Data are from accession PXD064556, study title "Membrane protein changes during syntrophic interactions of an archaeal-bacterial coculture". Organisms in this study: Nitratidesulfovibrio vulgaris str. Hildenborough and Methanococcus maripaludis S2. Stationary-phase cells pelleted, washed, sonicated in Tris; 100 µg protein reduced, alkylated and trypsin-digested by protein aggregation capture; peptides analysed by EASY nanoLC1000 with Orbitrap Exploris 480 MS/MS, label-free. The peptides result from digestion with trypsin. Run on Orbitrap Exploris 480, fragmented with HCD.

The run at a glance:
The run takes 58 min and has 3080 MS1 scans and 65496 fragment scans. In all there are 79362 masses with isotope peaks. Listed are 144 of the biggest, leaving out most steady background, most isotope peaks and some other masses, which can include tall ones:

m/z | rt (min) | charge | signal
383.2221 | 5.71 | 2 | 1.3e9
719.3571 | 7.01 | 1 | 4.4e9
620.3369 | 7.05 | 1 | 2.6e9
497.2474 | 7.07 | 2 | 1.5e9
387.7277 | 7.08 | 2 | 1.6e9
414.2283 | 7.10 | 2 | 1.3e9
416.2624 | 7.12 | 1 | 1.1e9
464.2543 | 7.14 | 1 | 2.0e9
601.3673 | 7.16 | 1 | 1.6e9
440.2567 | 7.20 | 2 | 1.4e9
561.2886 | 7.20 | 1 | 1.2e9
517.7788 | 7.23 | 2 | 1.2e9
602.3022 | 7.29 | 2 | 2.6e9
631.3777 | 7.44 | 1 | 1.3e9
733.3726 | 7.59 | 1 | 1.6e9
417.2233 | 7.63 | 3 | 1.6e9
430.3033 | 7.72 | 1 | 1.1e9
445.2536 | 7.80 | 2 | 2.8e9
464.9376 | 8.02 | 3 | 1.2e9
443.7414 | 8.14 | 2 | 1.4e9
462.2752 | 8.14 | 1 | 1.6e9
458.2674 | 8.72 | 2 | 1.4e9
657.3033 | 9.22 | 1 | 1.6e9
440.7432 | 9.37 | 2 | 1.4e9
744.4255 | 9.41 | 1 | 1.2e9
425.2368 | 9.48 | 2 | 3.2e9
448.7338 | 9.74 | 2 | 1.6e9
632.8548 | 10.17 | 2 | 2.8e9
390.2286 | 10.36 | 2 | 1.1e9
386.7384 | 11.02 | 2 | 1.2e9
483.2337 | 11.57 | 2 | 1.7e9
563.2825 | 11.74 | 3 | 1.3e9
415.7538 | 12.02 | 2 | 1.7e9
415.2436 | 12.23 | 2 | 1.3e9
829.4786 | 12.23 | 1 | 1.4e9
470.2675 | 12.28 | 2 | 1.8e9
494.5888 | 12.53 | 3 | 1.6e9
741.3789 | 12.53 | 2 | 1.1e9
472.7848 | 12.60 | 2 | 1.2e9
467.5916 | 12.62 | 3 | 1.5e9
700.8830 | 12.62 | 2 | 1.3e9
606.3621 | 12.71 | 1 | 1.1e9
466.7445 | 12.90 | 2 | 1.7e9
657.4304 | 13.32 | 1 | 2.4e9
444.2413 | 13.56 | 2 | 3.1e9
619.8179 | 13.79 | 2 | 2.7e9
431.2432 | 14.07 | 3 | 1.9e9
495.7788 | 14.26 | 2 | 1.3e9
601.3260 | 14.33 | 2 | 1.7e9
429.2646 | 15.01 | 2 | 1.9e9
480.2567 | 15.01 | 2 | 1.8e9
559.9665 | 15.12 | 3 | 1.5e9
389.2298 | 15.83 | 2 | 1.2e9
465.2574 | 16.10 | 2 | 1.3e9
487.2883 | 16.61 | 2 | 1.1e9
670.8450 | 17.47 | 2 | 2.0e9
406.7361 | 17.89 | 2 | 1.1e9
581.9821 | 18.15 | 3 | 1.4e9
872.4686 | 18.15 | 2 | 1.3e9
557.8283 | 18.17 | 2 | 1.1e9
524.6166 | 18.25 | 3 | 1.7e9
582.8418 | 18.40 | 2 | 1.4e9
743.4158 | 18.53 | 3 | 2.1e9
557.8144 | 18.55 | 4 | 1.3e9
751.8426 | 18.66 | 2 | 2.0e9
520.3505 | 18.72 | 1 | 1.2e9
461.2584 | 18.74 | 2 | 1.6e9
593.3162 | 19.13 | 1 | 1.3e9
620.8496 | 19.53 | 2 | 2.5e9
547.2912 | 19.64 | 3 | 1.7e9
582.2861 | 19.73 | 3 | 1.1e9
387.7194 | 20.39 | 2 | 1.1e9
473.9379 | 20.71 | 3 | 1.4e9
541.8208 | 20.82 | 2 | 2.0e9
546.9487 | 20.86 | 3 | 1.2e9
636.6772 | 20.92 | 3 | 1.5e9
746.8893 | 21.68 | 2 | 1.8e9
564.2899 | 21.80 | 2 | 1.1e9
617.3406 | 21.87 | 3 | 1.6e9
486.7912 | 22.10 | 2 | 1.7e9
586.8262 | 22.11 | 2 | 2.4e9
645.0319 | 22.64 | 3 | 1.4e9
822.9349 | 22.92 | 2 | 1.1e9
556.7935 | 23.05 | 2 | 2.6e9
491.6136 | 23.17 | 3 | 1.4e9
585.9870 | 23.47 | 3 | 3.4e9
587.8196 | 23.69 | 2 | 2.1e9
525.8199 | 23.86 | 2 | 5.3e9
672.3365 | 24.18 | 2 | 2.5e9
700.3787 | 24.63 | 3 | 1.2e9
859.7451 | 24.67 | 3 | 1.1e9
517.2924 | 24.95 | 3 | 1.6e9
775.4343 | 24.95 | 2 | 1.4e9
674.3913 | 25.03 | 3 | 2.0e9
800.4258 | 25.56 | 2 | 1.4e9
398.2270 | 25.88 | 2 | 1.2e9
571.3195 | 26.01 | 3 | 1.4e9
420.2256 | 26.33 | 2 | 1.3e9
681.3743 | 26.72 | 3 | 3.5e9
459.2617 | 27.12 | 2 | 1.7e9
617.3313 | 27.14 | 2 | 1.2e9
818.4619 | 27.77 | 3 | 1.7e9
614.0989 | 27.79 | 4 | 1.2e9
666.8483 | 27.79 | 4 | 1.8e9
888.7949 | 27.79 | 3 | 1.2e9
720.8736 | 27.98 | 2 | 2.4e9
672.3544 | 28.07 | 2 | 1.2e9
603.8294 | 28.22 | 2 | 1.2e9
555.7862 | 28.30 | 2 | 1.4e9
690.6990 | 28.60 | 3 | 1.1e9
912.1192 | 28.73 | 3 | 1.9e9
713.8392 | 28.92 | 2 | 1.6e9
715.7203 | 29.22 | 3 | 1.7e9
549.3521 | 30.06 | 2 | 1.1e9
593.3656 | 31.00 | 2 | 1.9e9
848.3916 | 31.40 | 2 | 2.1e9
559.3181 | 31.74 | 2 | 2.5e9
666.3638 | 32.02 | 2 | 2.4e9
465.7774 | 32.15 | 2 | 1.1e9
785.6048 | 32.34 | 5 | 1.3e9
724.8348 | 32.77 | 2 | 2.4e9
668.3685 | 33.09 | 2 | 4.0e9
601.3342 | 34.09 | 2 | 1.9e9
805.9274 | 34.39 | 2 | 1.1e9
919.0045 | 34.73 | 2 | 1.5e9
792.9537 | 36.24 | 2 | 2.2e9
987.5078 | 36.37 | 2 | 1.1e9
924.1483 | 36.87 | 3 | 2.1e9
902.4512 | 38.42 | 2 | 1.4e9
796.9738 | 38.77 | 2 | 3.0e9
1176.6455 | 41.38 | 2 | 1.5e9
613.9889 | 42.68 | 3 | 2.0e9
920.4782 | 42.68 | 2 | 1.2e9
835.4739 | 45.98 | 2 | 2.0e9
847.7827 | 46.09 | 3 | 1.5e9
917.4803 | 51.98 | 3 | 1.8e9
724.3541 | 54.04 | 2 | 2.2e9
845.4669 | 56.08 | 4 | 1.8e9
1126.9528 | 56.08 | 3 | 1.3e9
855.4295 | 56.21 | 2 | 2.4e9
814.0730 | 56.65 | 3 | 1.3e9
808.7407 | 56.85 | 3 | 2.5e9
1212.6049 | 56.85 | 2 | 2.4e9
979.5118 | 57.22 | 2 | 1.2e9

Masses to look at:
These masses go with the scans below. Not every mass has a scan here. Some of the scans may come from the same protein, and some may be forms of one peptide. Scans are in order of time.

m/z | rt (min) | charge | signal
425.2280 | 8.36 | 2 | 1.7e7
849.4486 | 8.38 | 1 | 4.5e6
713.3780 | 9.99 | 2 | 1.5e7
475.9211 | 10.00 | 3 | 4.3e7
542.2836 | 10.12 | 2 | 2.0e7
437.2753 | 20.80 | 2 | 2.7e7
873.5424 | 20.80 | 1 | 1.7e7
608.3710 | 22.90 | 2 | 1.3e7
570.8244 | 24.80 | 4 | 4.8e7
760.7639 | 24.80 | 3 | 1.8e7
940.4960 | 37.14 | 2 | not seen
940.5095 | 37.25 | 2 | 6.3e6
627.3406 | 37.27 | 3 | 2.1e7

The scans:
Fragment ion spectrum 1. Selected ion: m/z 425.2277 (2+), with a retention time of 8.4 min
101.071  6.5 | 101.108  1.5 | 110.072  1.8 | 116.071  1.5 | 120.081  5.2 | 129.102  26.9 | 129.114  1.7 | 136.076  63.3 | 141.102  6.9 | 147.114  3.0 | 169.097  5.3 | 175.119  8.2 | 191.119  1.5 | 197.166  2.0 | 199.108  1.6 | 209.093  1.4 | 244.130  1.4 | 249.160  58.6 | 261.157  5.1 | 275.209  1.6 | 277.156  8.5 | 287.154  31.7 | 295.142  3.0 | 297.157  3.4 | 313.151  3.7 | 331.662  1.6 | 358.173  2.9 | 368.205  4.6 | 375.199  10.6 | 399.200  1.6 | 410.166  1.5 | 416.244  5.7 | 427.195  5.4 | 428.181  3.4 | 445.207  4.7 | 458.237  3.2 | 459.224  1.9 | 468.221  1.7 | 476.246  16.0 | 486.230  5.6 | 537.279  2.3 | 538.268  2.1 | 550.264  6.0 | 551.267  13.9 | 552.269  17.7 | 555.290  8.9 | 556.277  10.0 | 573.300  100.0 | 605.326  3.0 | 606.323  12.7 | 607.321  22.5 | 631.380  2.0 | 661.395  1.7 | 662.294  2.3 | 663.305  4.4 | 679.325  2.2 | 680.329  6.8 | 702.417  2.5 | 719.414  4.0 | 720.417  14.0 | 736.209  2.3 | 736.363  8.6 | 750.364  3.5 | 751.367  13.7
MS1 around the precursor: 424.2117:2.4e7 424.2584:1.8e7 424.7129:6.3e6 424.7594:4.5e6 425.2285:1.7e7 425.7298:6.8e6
Annotation: 573.300 -> y5, 136.076 -> immonium Y, 249.160 -> a2, 287.154 -> y5++, 129.102 -> y1-H2O, 476.246 -> y4, 375.199 -> y3, 556.277 -> y5-NH3, 555.290 -> y5-H2O, 736.363 -> y6, 277.156 -> b2, 427.195 -> internal PTNN, 261.157 -> y2, 313.151 -> internal PTN, 458.237 -> y4-H2O, 295.142 -> internal PTN-H2O, 147.114 -> y1, 358.173 -> y3-NH3, 459.224 -> y4-NH3, 199.108 -> internal PT, 101.108 -> immonium K, 244.130 -> y2-NH3
Top candidate: IYPTNNK (prob. 0.99)
Source protein: Elongation factor Tu, domain 2 (MMP0738, Q6LZ91)

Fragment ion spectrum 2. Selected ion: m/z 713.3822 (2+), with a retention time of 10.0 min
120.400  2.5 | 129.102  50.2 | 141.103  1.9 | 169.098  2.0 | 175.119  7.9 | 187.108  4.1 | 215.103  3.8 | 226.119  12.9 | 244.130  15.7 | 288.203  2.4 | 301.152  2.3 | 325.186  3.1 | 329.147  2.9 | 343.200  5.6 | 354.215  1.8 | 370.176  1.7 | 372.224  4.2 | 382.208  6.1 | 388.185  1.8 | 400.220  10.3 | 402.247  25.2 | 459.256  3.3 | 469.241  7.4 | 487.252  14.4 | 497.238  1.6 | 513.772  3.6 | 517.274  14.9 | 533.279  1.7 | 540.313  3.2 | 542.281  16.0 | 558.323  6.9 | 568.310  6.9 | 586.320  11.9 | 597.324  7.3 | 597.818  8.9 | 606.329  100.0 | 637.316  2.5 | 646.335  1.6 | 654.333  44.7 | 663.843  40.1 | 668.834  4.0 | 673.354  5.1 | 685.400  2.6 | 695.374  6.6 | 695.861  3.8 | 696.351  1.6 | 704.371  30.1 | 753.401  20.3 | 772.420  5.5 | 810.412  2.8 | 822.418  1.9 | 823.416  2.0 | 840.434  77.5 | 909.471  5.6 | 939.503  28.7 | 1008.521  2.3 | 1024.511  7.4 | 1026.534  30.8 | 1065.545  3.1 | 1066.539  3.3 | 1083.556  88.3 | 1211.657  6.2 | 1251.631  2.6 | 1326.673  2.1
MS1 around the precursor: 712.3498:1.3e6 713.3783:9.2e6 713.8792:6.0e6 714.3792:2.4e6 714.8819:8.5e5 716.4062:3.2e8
Annotation: 606.329 -> y11++, 1083.556 -> y10, 840.434 -> y7, 654.333 -> y5, 663.843 -> y12++, 1026.534 -> y9, 704.371 -> prec-H2O++, 939.503 -> y8, 402.247 -> y3, 753.401 -> y6, 542.281 -> y10++, 244.130 -> internal DK, 517.274 -> y4, 487.252 -> b5, 586.320 -> b6, 400.220 -> b4, 597.818 -> y11-NH3++, 175.119 -> y1, 469.241 -> b5-H2O, 1024.511 -> b10, 597.324 -> y11-H2O++, 558.323 -> a6, 568.310 -> b6-H2O, 1211.657 -> y11, 382.208 -> b4-H2O, 343.200 -> b3, 772.420 -> b8, 673.354 -> b7, 372.224 -> a4, 187.108 -> a2, 215.103 -> b2, 513.772 -> y9++, 459.256 -> a5, 1066.539 -> y10-NH3, 1065.545 -> y10-H2O, 325.186 -> b3-H2O, 1251.631 -> b12, 288.203 -> y2, 301.152 -> internal DKG, 1008.521 -> y9-H2O, 1326.673 -> y12, 822.418 -> y7-H2O, 388.185 -> internal DKGS, 533.279 -> y10-H2O++
Top candidate: VDKGSVSVHDNLR (prob. 0.99)
Source protein: Elongation factor Tu, domain 2 (MMP0738, Q6LZ91)

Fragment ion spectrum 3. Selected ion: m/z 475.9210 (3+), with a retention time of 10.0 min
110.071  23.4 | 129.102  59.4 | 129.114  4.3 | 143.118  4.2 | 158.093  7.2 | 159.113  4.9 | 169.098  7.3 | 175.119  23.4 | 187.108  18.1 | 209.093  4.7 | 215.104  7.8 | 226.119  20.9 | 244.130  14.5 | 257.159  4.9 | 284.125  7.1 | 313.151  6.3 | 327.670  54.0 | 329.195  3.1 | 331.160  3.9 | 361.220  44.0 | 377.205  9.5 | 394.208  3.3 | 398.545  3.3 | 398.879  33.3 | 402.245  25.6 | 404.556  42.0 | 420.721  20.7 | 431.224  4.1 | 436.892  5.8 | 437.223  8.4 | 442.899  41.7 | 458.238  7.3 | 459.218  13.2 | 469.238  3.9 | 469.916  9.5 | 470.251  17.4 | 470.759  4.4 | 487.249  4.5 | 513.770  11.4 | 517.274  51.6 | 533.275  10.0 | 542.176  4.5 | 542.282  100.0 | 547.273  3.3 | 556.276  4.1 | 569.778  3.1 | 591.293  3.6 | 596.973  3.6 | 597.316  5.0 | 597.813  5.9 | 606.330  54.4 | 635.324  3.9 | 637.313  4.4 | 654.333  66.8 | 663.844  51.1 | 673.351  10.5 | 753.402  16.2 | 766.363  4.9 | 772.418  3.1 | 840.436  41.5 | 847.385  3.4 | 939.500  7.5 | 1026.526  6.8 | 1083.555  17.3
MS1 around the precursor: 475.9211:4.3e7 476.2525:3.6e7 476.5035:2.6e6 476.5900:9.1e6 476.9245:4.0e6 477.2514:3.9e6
Same neutral mass as scan 2, at another charge and at about the same time. Shared peaks include that scan's y7, y8, y9, y9++, y10, y10++, y11++ and y12++.
Annotation: 542.282 -> y10++, 654.333 -> y5, 606.330 -> y11++, 327.670 -> y5++, 517.274 -> y4, 663.844 -> y12++, 404.556 -> y11+++, 442.899 -> y12+++, 840.436 -> y7, 402.245 -> y3, 110.071 -> immonium H, 175.119 -> y1, 420.721 -> y7++, 187.108 -> a2, 470.251 -> y8++, 1083.555 -> y10, 753.402 -> y6, 244.130 -> b5++, 513.770 -> y9++, 673.351 -> b7, 533.275 -> y10-H2O++, 377.205 -> y6++, 469.916 -> prec-H2O+++, 215.104 -> b2, 939.500 -> y8, 158.093 -> y1-NH3, 1026.526 -> y9, 597.813 -> y11-NH3++, 487.249 -> b5, 637.313 -> y5-NH3, 129.114 -> immonium R, 331.160 -> internal GSVS, 469.238 -> b5-H2O, 772.418 -> b8, 569.778 -> b11++
Top candidate: VDKGSVSVHDNLR (prob. 0.99)
Source protein: Elongation factor Tu, domain 2 (MMP0738, Q6LZ91)

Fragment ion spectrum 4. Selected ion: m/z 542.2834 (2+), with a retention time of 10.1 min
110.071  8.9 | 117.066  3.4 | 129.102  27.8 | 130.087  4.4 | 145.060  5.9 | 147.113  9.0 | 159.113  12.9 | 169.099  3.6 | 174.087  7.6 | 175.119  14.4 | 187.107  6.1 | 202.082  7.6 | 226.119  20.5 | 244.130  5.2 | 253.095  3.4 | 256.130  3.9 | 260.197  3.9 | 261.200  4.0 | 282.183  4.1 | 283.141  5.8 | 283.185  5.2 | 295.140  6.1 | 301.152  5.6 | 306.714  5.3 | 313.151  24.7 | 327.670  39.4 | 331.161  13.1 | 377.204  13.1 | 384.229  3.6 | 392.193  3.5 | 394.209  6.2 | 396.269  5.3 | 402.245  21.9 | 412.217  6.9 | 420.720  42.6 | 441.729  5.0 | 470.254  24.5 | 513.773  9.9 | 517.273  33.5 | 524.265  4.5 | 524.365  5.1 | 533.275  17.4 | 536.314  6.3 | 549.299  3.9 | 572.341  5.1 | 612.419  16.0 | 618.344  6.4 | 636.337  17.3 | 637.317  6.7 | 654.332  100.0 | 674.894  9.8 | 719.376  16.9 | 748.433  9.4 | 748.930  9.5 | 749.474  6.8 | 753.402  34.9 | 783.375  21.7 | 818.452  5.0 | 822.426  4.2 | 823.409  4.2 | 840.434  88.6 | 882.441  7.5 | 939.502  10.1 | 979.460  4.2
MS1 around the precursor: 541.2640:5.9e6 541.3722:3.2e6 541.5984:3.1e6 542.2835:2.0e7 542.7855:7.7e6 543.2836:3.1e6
Relative to scan 3, the neutral mass is about 342.19 Da lighter. The peaks in common include scan 3's y5++, y6, y6++, y7, y7++, y8, y8++ and y9++. Shifted by that mass: that scan's b5 to 145.060 (b2 here), b7 to 331.161 (b4 here).
Annotation: 654.332 -> y5, 840.434 -> y7, 420.720 -> y7++, 327.670 -> y5++, 753.402 -> y6, 517.273 -> y4, 313.151 -> b4-H2O, 470.254 -> y8++, 402.245 -> y3, 226.119 -> b3-H2O, 533.275 -> prec-H2O++, 175.119 -> y1, 331.161 -> b4, 377.204 -> y6++, 159.113 -> internal SV-CO, 939.502 -> y8, 513.773 -> y9++, 110.071 -> immonium H, 412.217 -> b5-H2O, 187.107 -> internal SV, 145.060 -> b2, 244.130 -> b3, 822.426 -> y7-H2O, 823.409 -> y7-NH3, 169.099 -> internal SV-H2O, 117.066 -> a2, 253.095 -> internal HD
Top candidate: GSVSVHDNLR (prob. 0.99)
Source protein: Elongation factor Tu, domain 2 (MMP0738, Q6LZ91)
Apparently also in the isolation window: NSVM(ox)SAM(ox)LAK/2 at m/z 542.26, with 147.113 -> y1, 202.082 -> b2, 301.152 -> b3, 636.337 -> y6, 783.375 -> y7, 882.441 -> y8

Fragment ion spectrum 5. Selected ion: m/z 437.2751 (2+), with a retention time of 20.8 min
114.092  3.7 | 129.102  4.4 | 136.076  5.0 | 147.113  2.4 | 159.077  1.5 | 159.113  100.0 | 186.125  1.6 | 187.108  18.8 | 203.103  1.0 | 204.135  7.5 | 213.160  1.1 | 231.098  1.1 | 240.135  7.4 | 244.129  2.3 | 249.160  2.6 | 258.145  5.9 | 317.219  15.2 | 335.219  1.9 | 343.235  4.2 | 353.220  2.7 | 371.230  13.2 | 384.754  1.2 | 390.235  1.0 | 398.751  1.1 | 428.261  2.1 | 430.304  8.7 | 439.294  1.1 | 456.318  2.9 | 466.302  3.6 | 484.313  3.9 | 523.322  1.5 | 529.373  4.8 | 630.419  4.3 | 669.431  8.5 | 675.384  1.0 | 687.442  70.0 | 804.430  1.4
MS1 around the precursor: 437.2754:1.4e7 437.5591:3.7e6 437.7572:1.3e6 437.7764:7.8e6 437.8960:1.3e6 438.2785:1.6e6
Annotation: 159.113 -> a2, 687.442 -> y7, 187.108 -> b2, 317.219 -> y3, 371.230 -> internal GTVI, 430.304 -> y4, 669.431 -> y7-H2O, 204.135 -> y2, 240.135 -> internal VGT-H2O, 258.145 -> internal VGT, 529.373 -> y5, 129.102 -> y1-H2O, 630.419 -> y6, 147.113 -> y1, 244.129 -> b3, 335.219 -> y7-H2O++, 186.125 -> y2-H2O, 159.077 -> internal GT, 384.754 -> y8-H2O++, 213.160 -> internal VI
Top candidate: SVGTVILGK (prob. 0.99)
Source protein: Elongation factor Tu, domain 2 (MMP0738, Q6LZ91)

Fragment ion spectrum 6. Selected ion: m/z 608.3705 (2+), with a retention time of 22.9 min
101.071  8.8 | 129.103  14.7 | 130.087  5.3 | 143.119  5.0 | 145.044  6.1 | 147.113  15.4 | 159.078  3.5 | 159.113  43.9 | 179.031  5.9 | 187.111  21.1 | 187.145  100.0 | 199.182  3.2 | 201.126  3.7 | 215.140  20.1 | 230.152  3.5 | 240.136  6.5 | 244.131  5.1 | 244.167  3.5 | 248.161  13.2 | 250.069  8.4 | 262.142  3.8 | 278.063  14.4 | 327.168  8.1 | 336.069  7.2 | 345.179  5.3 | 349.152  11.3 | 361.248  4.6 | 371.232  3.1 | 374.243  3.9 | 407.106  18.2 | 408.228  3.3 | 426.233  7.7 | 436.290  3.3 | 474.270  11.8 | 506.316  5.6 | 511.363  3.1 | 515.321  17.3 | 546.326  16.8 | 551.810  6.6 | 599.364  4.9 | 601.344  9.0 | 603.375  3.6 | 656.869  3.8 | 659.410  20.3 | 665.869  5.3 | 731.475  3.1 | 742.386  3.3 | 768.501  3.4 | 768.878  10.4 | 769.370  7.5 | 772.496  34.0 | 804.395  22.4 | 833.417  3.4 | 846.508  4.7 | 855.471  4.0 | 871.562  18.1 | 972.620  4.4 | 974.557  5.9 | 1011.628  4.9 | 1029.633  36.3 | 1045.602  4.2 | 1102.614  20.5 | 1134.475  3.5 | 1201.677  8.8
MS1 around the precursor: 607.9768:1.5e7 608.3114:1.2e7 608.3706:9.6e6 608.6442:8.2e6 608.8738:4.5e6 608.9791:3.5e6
Against scan 5, the neutral mass is about 342.19 Da heavier. Shared peaks include scan 5's b2, b3 and y1. Shifted by that mass: scan 5's y2 to 546.326 (y5 here), y3 to 659.410 (y6 here), y4 to 772.496 (y7 here), y5 to 871.562 (y8 here), y6 to 972.620 (y9 here).
Annotation: 159.113 -> a2, 1029.633 -> y10, 772.496 -> y7, 187.111 -> b2, 659.410 -> y6, 871.562 -> y8, 515.321 -> y10++, 546.326 -> y5, 147.113 -> y1, 129.103 -> y1-H2O, 327.168 -> b4-H2O, 426.233 -> b5-H2O, 506.316 -> y10-H2O++, 130.087 -> y1-NH3, 345.179 -> b4, 244.131 -> b3, 599.364 -> prec-H2O++, 1011.628 -> y10-H2O, 972.620 -> y9, 262.142 -> y2, 201.126 -> internal TV, 159.078 -> internal GT, 436.290 -> y8++, 371.232 -> internal GTVI
Top candidate: SVGTVILGKVDK (prob. 0.99)
Source protein: Elongation factor Tu, domain 2 (MMP0738, Q6LZ91)

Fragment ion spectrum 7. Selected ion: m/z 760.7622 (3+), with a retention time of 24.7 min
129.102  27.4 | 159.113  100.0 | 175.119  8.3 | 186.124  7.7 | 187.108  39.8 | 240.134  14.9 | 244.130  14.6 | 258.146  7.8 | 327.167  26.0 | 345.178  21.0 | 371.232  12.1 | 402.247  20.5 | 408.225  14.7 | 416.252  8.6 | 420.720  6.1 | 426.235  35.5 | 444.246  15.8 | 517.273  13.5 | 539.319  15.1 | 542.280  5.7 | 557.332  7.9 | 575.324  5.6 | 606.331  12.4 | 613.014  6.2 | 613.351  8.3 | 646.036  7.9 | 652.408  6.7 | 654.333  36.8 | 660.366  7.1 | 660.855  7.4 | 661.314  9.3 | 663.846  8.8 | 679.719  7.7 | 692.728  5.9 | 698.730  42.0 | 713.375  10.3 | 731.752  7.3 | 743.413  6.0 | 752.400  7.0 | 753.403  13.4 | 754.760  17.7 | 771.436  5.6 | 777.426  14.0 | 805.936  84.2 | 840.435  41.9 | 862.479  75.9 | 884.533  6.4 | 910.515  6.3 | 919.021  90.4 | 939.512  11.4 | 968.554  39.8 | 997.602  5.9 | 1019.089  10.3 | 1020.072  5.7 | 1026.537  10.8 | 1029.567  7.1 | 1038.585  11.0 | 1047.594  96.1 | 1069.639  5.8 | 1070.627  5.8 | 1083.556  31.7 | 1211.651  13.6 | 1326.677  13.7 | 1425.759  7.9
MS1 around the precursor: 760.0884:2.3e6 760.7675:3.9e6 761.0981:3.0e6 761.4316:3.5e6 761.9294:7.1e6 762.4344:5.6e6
Against scan 2, this peptide measures about 854.51 Da heavier. The peaks in common include that scan's y8, y9, y10, y10++, y11, y11++, y12 and y12++.
Annotation: 159.113 -> a2, 1047.594 -> y20++, 919.021 -> y17++, 805.936 -> y15++, 862.479 -> y16++, 698.730 -> y20+++, 840.435 -> y7, 187.108 -> b2, 968.554 -> y18++, 654.333 -> y5, 426.235 -> b5-H2O, 1083.556 -> y10, 327.167 -> b4-H2O, 345.178 -> b4, 402.247 -> y3, 754.760 -> prec-H2O+++, 444.246 -> b5, 539.319 -> b6-H2O, 240.134 -> internal VGT-H2O, 244.130 -> b3, 777.426 -> y14++, 1326.677 -> y12, 1211.651 -> y11, 517.273 -> y4, 753.403 -> y6, 606.331 -> y11++, 371.232 -> internal GTVI, 939.512 -> y8, 1038.585 -> y20-H2O++, 1026.537 -> y9, 713.375 -> y13++, 663.846 -> y12++, 416.252 -> a5, 175.119 -> y1, 557.332 -> b6, 1425.759 -> y13, 258.146 -> internal VGT, 186.124 -> internal GK, 679.719 -> y19+++, 731.752 -> y21+++, 652.408 -> b7-H2O, 910.515 -> y17-NH3++, 420.720 -> y7++, 542.280 -> y10++
Top candidate: SVGTVILGKVDKGSVSVHDNLR (prob. 0.99)
Source protein: Elongation factor Tu, domain 2 (MMP0738, Q6LZ91)

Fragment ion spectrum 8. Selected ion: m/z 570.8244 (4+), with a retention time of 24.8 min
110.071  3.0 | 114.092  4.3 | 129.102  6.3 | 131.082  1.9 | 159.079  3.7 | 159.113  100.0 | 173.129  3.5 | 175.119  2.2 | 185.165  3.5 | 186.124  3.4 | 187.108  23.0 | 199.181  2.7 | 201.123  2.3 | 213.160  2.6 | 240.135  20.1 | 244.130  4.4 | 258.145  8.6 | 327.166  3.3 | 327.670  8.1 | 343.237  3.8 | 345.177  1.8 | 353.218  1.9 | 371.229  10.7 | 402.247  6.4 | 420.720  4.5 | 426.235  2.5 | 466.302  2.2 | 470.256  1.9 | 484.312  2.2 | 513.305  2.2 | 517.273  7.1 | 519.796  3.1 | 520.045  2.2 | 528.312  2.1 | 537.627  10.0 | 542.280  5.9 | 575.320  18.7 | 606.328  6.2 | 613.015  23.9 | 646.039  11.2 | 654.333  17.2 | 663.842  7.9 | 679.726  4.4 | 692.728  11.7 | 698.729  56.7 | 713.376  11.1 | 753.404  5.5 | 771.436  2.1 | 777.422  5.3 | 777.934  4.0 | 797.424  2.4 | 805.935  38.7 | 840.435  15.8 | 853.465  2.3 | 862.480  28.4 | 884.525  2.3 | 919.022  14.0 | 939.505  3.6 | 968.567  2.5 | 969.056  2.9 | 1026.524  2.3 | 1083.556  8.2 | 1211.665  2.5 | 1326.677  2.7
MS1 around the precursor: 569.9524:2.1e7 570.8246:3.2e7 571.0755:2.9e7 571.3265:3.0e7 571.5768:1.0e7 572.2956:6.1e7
The same neutral mass as scan 7, at another charge and at about the same time. Recurring here: scan 7's y12++, y13++, y14++, y15++, y16++, y17++, y19+++ and y20+++.
Annotation: 159.113 -> a2, 698.729 -> y20+++, 805.935 -> y15++, 862.480 -> y16++, 613.015 -> y17+++, 187.108 -> b2, 240.135 -> internal VGT-H2O, 575.320 -> y16+++, 654.333 -> y5, 840.435 -> y7, 919.022 -> y17++, 646.039 -> y18+++, 713.376 -> y13++, 371.229 -> internal GTVI, 537.627 -> y15+++, 258.145 -> internal VGT, 1083.556 -> y10, 327.670 -> y5++, 663.842 -> y12++, 517.273 -> y4, 402.247 -> y3, 606.328 -> y11++, 542.280 -> y10++, 753.404 -> y6, 777.422 -> y14++, 420.720 -> y7++, 679.726 -> y19+++, 244.130 -> b3, 939.505 -> y8, 185.165 -> internal VI-CO, 173.129 -> internal TV-CO, 186.124 -> internal GK, 327.166 -> b4-H2O, 110.071 -> immonium H, 1326.677 -> y12, 213.160 -> internal VI, 426.235 -> b5-H2O, 797.424 -> y15-NH3++, 853.465 -> y16-H2O++, 201.123 -> internal TV, 175.119 -> y1, 470.256 -> y8++, 345.177 -> b4
Top candidate: SVGTVILGKVDKGSVSVHDNLR (prob. 0.99)
Source protein: Elongation factor Tu, domain 2 (MMP0738, Q6LZ91)

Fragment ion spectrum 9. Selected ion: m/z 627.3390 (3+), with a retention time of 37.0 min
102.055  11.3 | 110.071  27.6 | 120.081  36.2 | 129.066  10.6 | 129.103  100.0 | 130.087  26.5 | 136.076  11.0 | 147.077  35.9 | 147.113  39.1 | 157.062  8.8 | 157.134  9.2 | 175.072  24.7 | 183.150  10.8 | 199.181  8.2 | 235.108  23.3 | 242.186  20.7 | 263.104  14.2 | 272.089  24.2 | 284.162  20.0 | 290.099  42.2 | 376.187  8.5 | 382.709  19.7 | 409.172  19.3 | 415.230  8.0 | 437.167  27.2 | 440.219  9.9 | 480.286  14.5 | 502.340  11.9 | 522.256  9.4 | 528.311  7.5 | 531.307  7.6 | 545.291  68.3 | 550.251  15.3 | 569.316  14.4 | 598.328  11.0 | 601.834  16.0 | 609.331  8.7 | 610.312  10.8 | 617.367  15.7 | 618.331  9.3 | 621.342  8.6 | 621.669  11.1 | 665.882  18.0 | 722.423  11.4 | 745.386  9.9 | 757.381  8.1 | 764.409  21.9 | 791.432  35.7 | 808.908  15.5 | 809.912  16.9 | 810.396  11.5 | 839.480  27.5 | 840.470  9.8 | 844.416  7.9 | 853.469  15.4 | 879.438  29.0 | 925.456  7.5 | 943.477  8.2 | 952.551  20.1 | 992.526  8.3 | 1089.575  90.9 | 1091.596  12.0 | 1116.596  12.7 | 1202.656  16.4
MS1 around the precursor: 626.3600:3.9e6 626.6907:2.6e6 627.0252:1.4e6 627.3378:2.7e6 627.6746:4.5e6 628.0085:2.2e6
Annotation: 129.103 -> y1-H2O, 1089.575 -> y9, 545.291 -> y9++, 290.099 -> b3, 147.113 -> y1, 120.081 -> immonium F, 147.077 -> a2, 791.432 -> b7, 879.438 -> y7, 110.071 -> immonium H, 437.167 -> b4, 130.087 -> y1-NH3, 175.072 -> b2, 272.089 -> b3-H2O, 235.108 -> internal FS, 764.409 -> y6, 242.186 -> internal IK, 382.709 -> y6++, 409.172 -> a4, 665.882 -> y11++, 1202.656 -> y10, 601.834 -> y10++, 808.908 -> b14-H2O++, 853.469 -> y14++, 550.251 -> b5, 480.286 -> y4, 569.316 -> y14+++, 263.104 -> internal DF, 1116.596 -> b10, 502.340 -> internal FIKI, 722.423 -> y12++, 621.669 -> prec-NH3+++, 598.328 -> y15+++, 440.219 -> y7++, 522.256 -> a5, 618.331 -> b11-H2O++, 157.062 -> b2-H2O, 376.187 -> internal DFI, 992.526 -> y8
Top candidate: SSDFIKIPIDHFFSVK (prob. 0.99)
Source protein: Elongation factor Tu, domain 2 (MMP0738, Q6LZ91)

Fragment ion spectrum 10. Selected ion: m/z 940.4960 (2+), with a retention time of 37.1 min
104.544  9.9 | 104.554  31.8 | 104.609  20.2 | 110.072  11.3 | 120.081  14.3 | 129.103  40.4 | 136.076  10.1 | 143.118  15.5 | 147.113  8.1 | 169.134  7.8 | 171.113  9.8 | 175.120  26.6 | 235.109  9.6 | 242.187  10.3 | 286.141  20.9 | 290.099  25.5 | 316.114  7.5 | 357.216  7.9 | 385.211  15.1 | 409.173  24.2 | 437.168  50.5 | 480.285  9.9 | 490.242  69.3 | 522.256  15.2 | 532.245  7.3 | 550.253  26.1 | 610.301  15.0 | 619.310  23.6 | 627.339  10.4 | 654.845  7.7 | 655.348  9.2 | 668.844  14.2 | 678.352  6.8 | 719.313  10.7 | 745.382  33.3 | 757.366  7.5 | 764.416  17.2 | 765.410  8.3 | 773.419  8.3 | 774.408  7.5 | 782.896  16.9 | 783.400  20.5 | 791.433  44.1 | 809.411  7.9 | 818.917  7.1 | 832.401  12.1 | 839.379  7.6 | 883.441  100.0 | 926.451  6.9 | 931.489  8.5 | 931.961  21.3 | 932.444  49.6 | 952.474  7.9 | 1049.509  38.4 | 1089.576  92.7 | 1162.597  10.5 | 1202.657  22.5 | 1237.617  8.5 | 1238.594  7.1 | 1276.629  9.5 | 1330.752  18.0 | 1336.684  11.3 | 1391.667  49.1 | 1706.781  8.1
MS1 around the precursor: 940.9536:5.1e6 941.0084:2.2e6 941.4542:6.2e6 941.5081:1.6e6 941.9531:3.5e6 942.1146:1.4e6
Same neutral mass as scan 9, at another charge and at about the same time. Shared peaks include that scan's b4, b5, b7, y1, y4, y6, y9 and y10.
Annotation: 1089.576 -> y9, 437.168 -> b4, 791.433 -> b7, 129.103 -> y1-H2O, 550.253 -> b5, 290.099 -> b3, 409.173 -> a4, 1202.657 -> y10, 1330.752 -> y11, 764.416 -> y6, 522.256 -> a5, 610.301 -> internal PIDHF, 120.081 -> immonium F, 110.072 -> immonium H, 480.285 -> y4, 931.489 -> prec-H2O++, 773.419 -> b7-H2O, 147.113 -> y1, 809.411 -> b14-NH3++, 774.408 -> b13++, 757.366 -> internal PIDHFF, 532.245 -> b5-H2O, 678.352 -> b6
Top candidate: SSDFIKIPIDHFFSVK (prob. 0.90)
Source protein: Elongation factor Tu, domain 2 (MMP0738, Q6LZ91)
Apparently also in the isolation window: DFEGNRIPLSFDWER/2 at m/z 940.95, with 175.120 -> y1, 490.242 -> y3, 719.313 -> b6, 832.401 -> b7, 1049.509 -> y8, 1162.597 -> y9, 1276.629 -> b11, 1391.667 -> b12, 1706.781 -> b14

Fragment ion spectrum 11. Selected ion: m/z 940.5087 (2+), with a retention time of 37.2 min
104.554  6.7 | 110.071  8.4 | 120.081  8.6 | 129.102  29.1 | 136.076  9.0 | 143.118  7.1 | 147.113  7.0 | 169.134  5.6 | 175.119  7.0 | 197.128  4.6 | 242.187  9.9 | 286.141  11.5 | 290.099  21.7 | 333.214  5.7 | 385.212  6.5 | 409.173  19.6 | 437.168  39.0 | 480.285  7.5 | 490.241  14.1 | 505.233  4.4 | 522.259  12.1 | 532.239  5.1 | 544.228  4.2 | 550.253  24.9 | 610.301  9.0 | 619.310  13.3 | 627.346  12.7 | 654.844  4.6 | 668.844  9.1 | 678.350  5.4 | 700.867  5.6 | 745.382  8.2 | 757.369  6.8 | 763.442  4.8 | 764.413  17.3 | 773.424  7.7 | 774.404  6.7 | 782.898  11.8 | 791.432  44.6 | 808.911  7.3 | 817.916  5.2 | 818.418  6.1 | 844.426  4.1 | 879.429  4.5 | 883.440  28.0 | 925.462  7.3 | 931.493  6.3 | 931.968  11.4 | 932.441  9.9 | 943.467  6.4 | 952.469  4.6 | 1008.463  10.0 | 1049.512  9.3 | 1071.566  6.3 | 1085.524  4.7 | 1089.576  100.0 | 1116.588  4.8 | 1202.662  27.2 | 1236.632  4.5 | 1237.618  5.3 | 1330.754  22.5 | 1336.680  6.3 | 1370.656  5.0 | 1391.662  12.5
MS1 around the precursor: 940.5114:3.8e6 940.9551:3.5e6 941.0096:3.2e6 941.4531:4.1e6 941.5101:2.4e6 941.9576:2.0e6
Same neutral mass as scan 9, at another charge and at about the same time. The peaks in common include scan 9's b7, b10, y1, y4, y6, y7, y9 and y10.
Annotation: 1089.576 -> y9, 791.432 -> b7, 437.168 -> b4, 129.102 -> y1-H2O, 1202.662 -> y10, 550.253 -> b5, 1330.754 -> y11, 290.099 -> b3, 409.173 -> a4, 764.413 -> y6, 627.346 -> y5, 522.259 -> a5, 242.187 -> internal IK, 610.301 -> internal PIDHF, 120.081 -> immonium F, 110.071 -> immonium H, 773.424 -> b7-H2O, 480.285 -> y4, 808.911 -> b14-H2O++, 147.113 -> y1, 757.369 -> internal PIDHFF, 774.404 -> b13++, 931.493 -> prec-H2O++, 1071.566 -> y9-H2O, 818.418 -> b14++ isotope, 333.214 -> y3, 700.867 -> b12++, 678.350 -> b6, 817.916 -> b14++, 532.239 -> b5-H2O, 1116.588 -> b10, 763.442 -> a7, 1236.632 -> b11-NH3, 879.429 -> y7
Top candidate: SSDFIKIPIDHFFSVK (prob. 0.99)
Source protein: Elongation factor Tu, domain 2 (MMP0738, Q6LZ91)

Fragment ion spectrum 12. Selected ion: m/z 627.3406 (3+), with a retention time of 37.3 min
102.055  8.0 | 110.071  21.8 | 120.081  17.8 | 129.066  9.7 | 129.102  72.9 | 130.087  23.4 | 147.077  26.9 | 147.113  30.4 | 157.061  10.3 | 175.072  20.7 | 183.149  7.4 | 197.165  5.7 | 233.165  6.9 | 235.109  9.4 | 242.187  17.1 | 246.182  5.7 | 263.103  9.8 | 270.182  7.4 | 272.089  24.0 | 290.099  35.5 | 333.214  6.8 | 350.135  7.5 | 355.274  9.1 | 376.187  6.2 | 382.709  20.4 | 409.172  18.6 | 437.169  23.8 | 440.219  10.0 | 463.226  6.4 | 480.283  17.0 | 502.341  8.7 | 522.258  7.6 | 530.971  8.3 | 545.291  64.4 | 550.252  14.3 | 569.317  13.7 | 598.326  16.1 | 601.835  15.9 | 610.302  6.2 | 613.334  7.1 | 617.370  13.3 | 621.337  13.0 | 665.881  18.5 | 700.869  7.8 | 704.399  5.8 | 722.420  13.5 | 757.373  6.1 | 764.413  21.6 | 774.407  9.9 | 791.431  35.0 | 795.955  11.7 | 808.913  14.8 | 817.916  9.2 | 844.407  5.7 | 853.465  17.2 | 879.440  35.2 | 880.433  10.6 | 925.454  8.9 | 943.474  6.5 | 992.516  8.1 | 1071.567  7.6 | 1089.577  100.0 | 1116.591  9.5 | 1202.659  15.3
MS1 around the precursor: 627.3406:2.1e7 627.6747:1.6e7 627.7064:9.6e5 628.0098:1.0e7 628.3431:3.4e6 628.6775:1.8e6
The same neutral mass as scan 11, at another charge and at about the same time. Shared peaks include that scan's b14++, y1, y3, y4, y6, y7, y9 and y10.
Annotation: 1089.577 -> y9, 129.102 -> y1-H2O, 545.291 -> y9++, 290.099 -> b3, 879.440 -> y7, 791.431 -> b7, 147.113 -> y1, 147.077 -> a2, 272.089 -> b3-H2O, 437.169 -> b4, 130.087 -> y1-NH3, 110.071 -> immonium H, 764.413 -> y6, 175.072 -> b2, 382.709 -> y6++, 409.172 -> a4, 665.881 -> y11++, 120.081 -> immonium F, 853.465 -> y14++, 242.187 -> internal IK, 480.283 -> y4, 598.326 -> y15+++, 601.835 -> y10++, 1202.659 -> y10, 808.913 -> b14-H2O++, 550.252 -> b5, 569.317 -> y14+++, 722.420 -> y12++, 621.337 -> prec-H2O+++, 795.955 -> y13++, 157.061 -> b2-H2O, 440.219 -> y7++, 774.407 -> b13++, 263.103 -> internal DF, 1116.591 -> b10, 235.109 -> internal FS, 817.916 -> b14++, 355.274 -> internal IKI, 502.341 -> internal FIKI, 530.971 -> y13+++, 992.516 -> y8, 700.869 -> b12++, 1071.567 -> y9-H2O, 522.258 -> a5, 350.135 -> internal SDF, 333.214 -> y3, 376.187 -> internal DFI, 610.302 -> internal PIDHF, 757.373 -> internal PIDHFF, 246.182 -> y2
Top candidate: SSDFIKIPIDHFFSVK (prob. 0.99)
Source protein: Elongation factor Tu, domain 2 (MMP0738, Q6LZ91)

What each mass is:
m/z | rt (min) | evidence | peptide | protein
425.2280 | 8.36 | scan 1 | IYPTNNK | Elongation factor Tu, domain 2 (Q6LZ91)
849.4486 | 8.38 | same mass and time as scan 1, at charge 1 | IYPTNNK | Elongation factor Tu, domain 2 (Q6LZ91)
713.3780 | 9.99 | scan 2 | VDKGSVSVHDNLR | Elongation factor Tu, domain 2 (Q6LZ91)
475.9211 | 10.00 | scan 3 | VDKGSVSVHDNLR | Elongation factor Tu, domain 2 (Q6LZ91)
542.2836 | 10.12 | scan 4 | GSVSVHDNLR | Elongation factor Tu, domain 2 (Q6LZ91)
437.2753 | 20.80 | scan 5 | SVGTVILGK | Elongation factor Tu, domain 2 (Q6LZ91)
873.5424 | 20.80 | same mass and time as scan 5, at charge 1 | SVGTVILGK | Elongation factor Tu, domain 2 (Q6LZ91)
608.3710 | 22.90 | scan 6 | SVGTVILGKVDK | Elongation factor Tu, domain 2 (Q6LZ91)
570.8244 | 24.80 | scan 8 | SVGTVILGKVDKGSVSVHDNLR | Elongation factor Tu, domain 2 (Q6LZ91)
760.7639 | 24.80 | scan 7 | SVGTVILGKVDKGSVSVHDNLR | Elongation factor Tu, domain 2 (Q6LZ91)
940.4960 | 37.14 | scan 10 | SSDFIKIPIDHFFSVK | Elongation factor Tu, domain 2 (Q6LZ91)
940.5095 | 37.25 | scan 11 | SSDFIKIPIDHFFSVK | Elongation factor Tu, domain 2 (Q6LZ91)
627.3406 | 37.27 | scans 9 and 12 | SSDFIKIPIDHFFSVK | Elongation factor Tu, domain 2 (Q6LZ91)

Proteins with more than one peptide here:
- Scans 1, 2, 3, 4, 5, 6, 7, 8, 9, 10, 11 and 12: 7 peptides of Elongation factor Tu, domain 2 (MMP0738, Q6LZ91). These scans cover residues 139-183 of its 309 residues.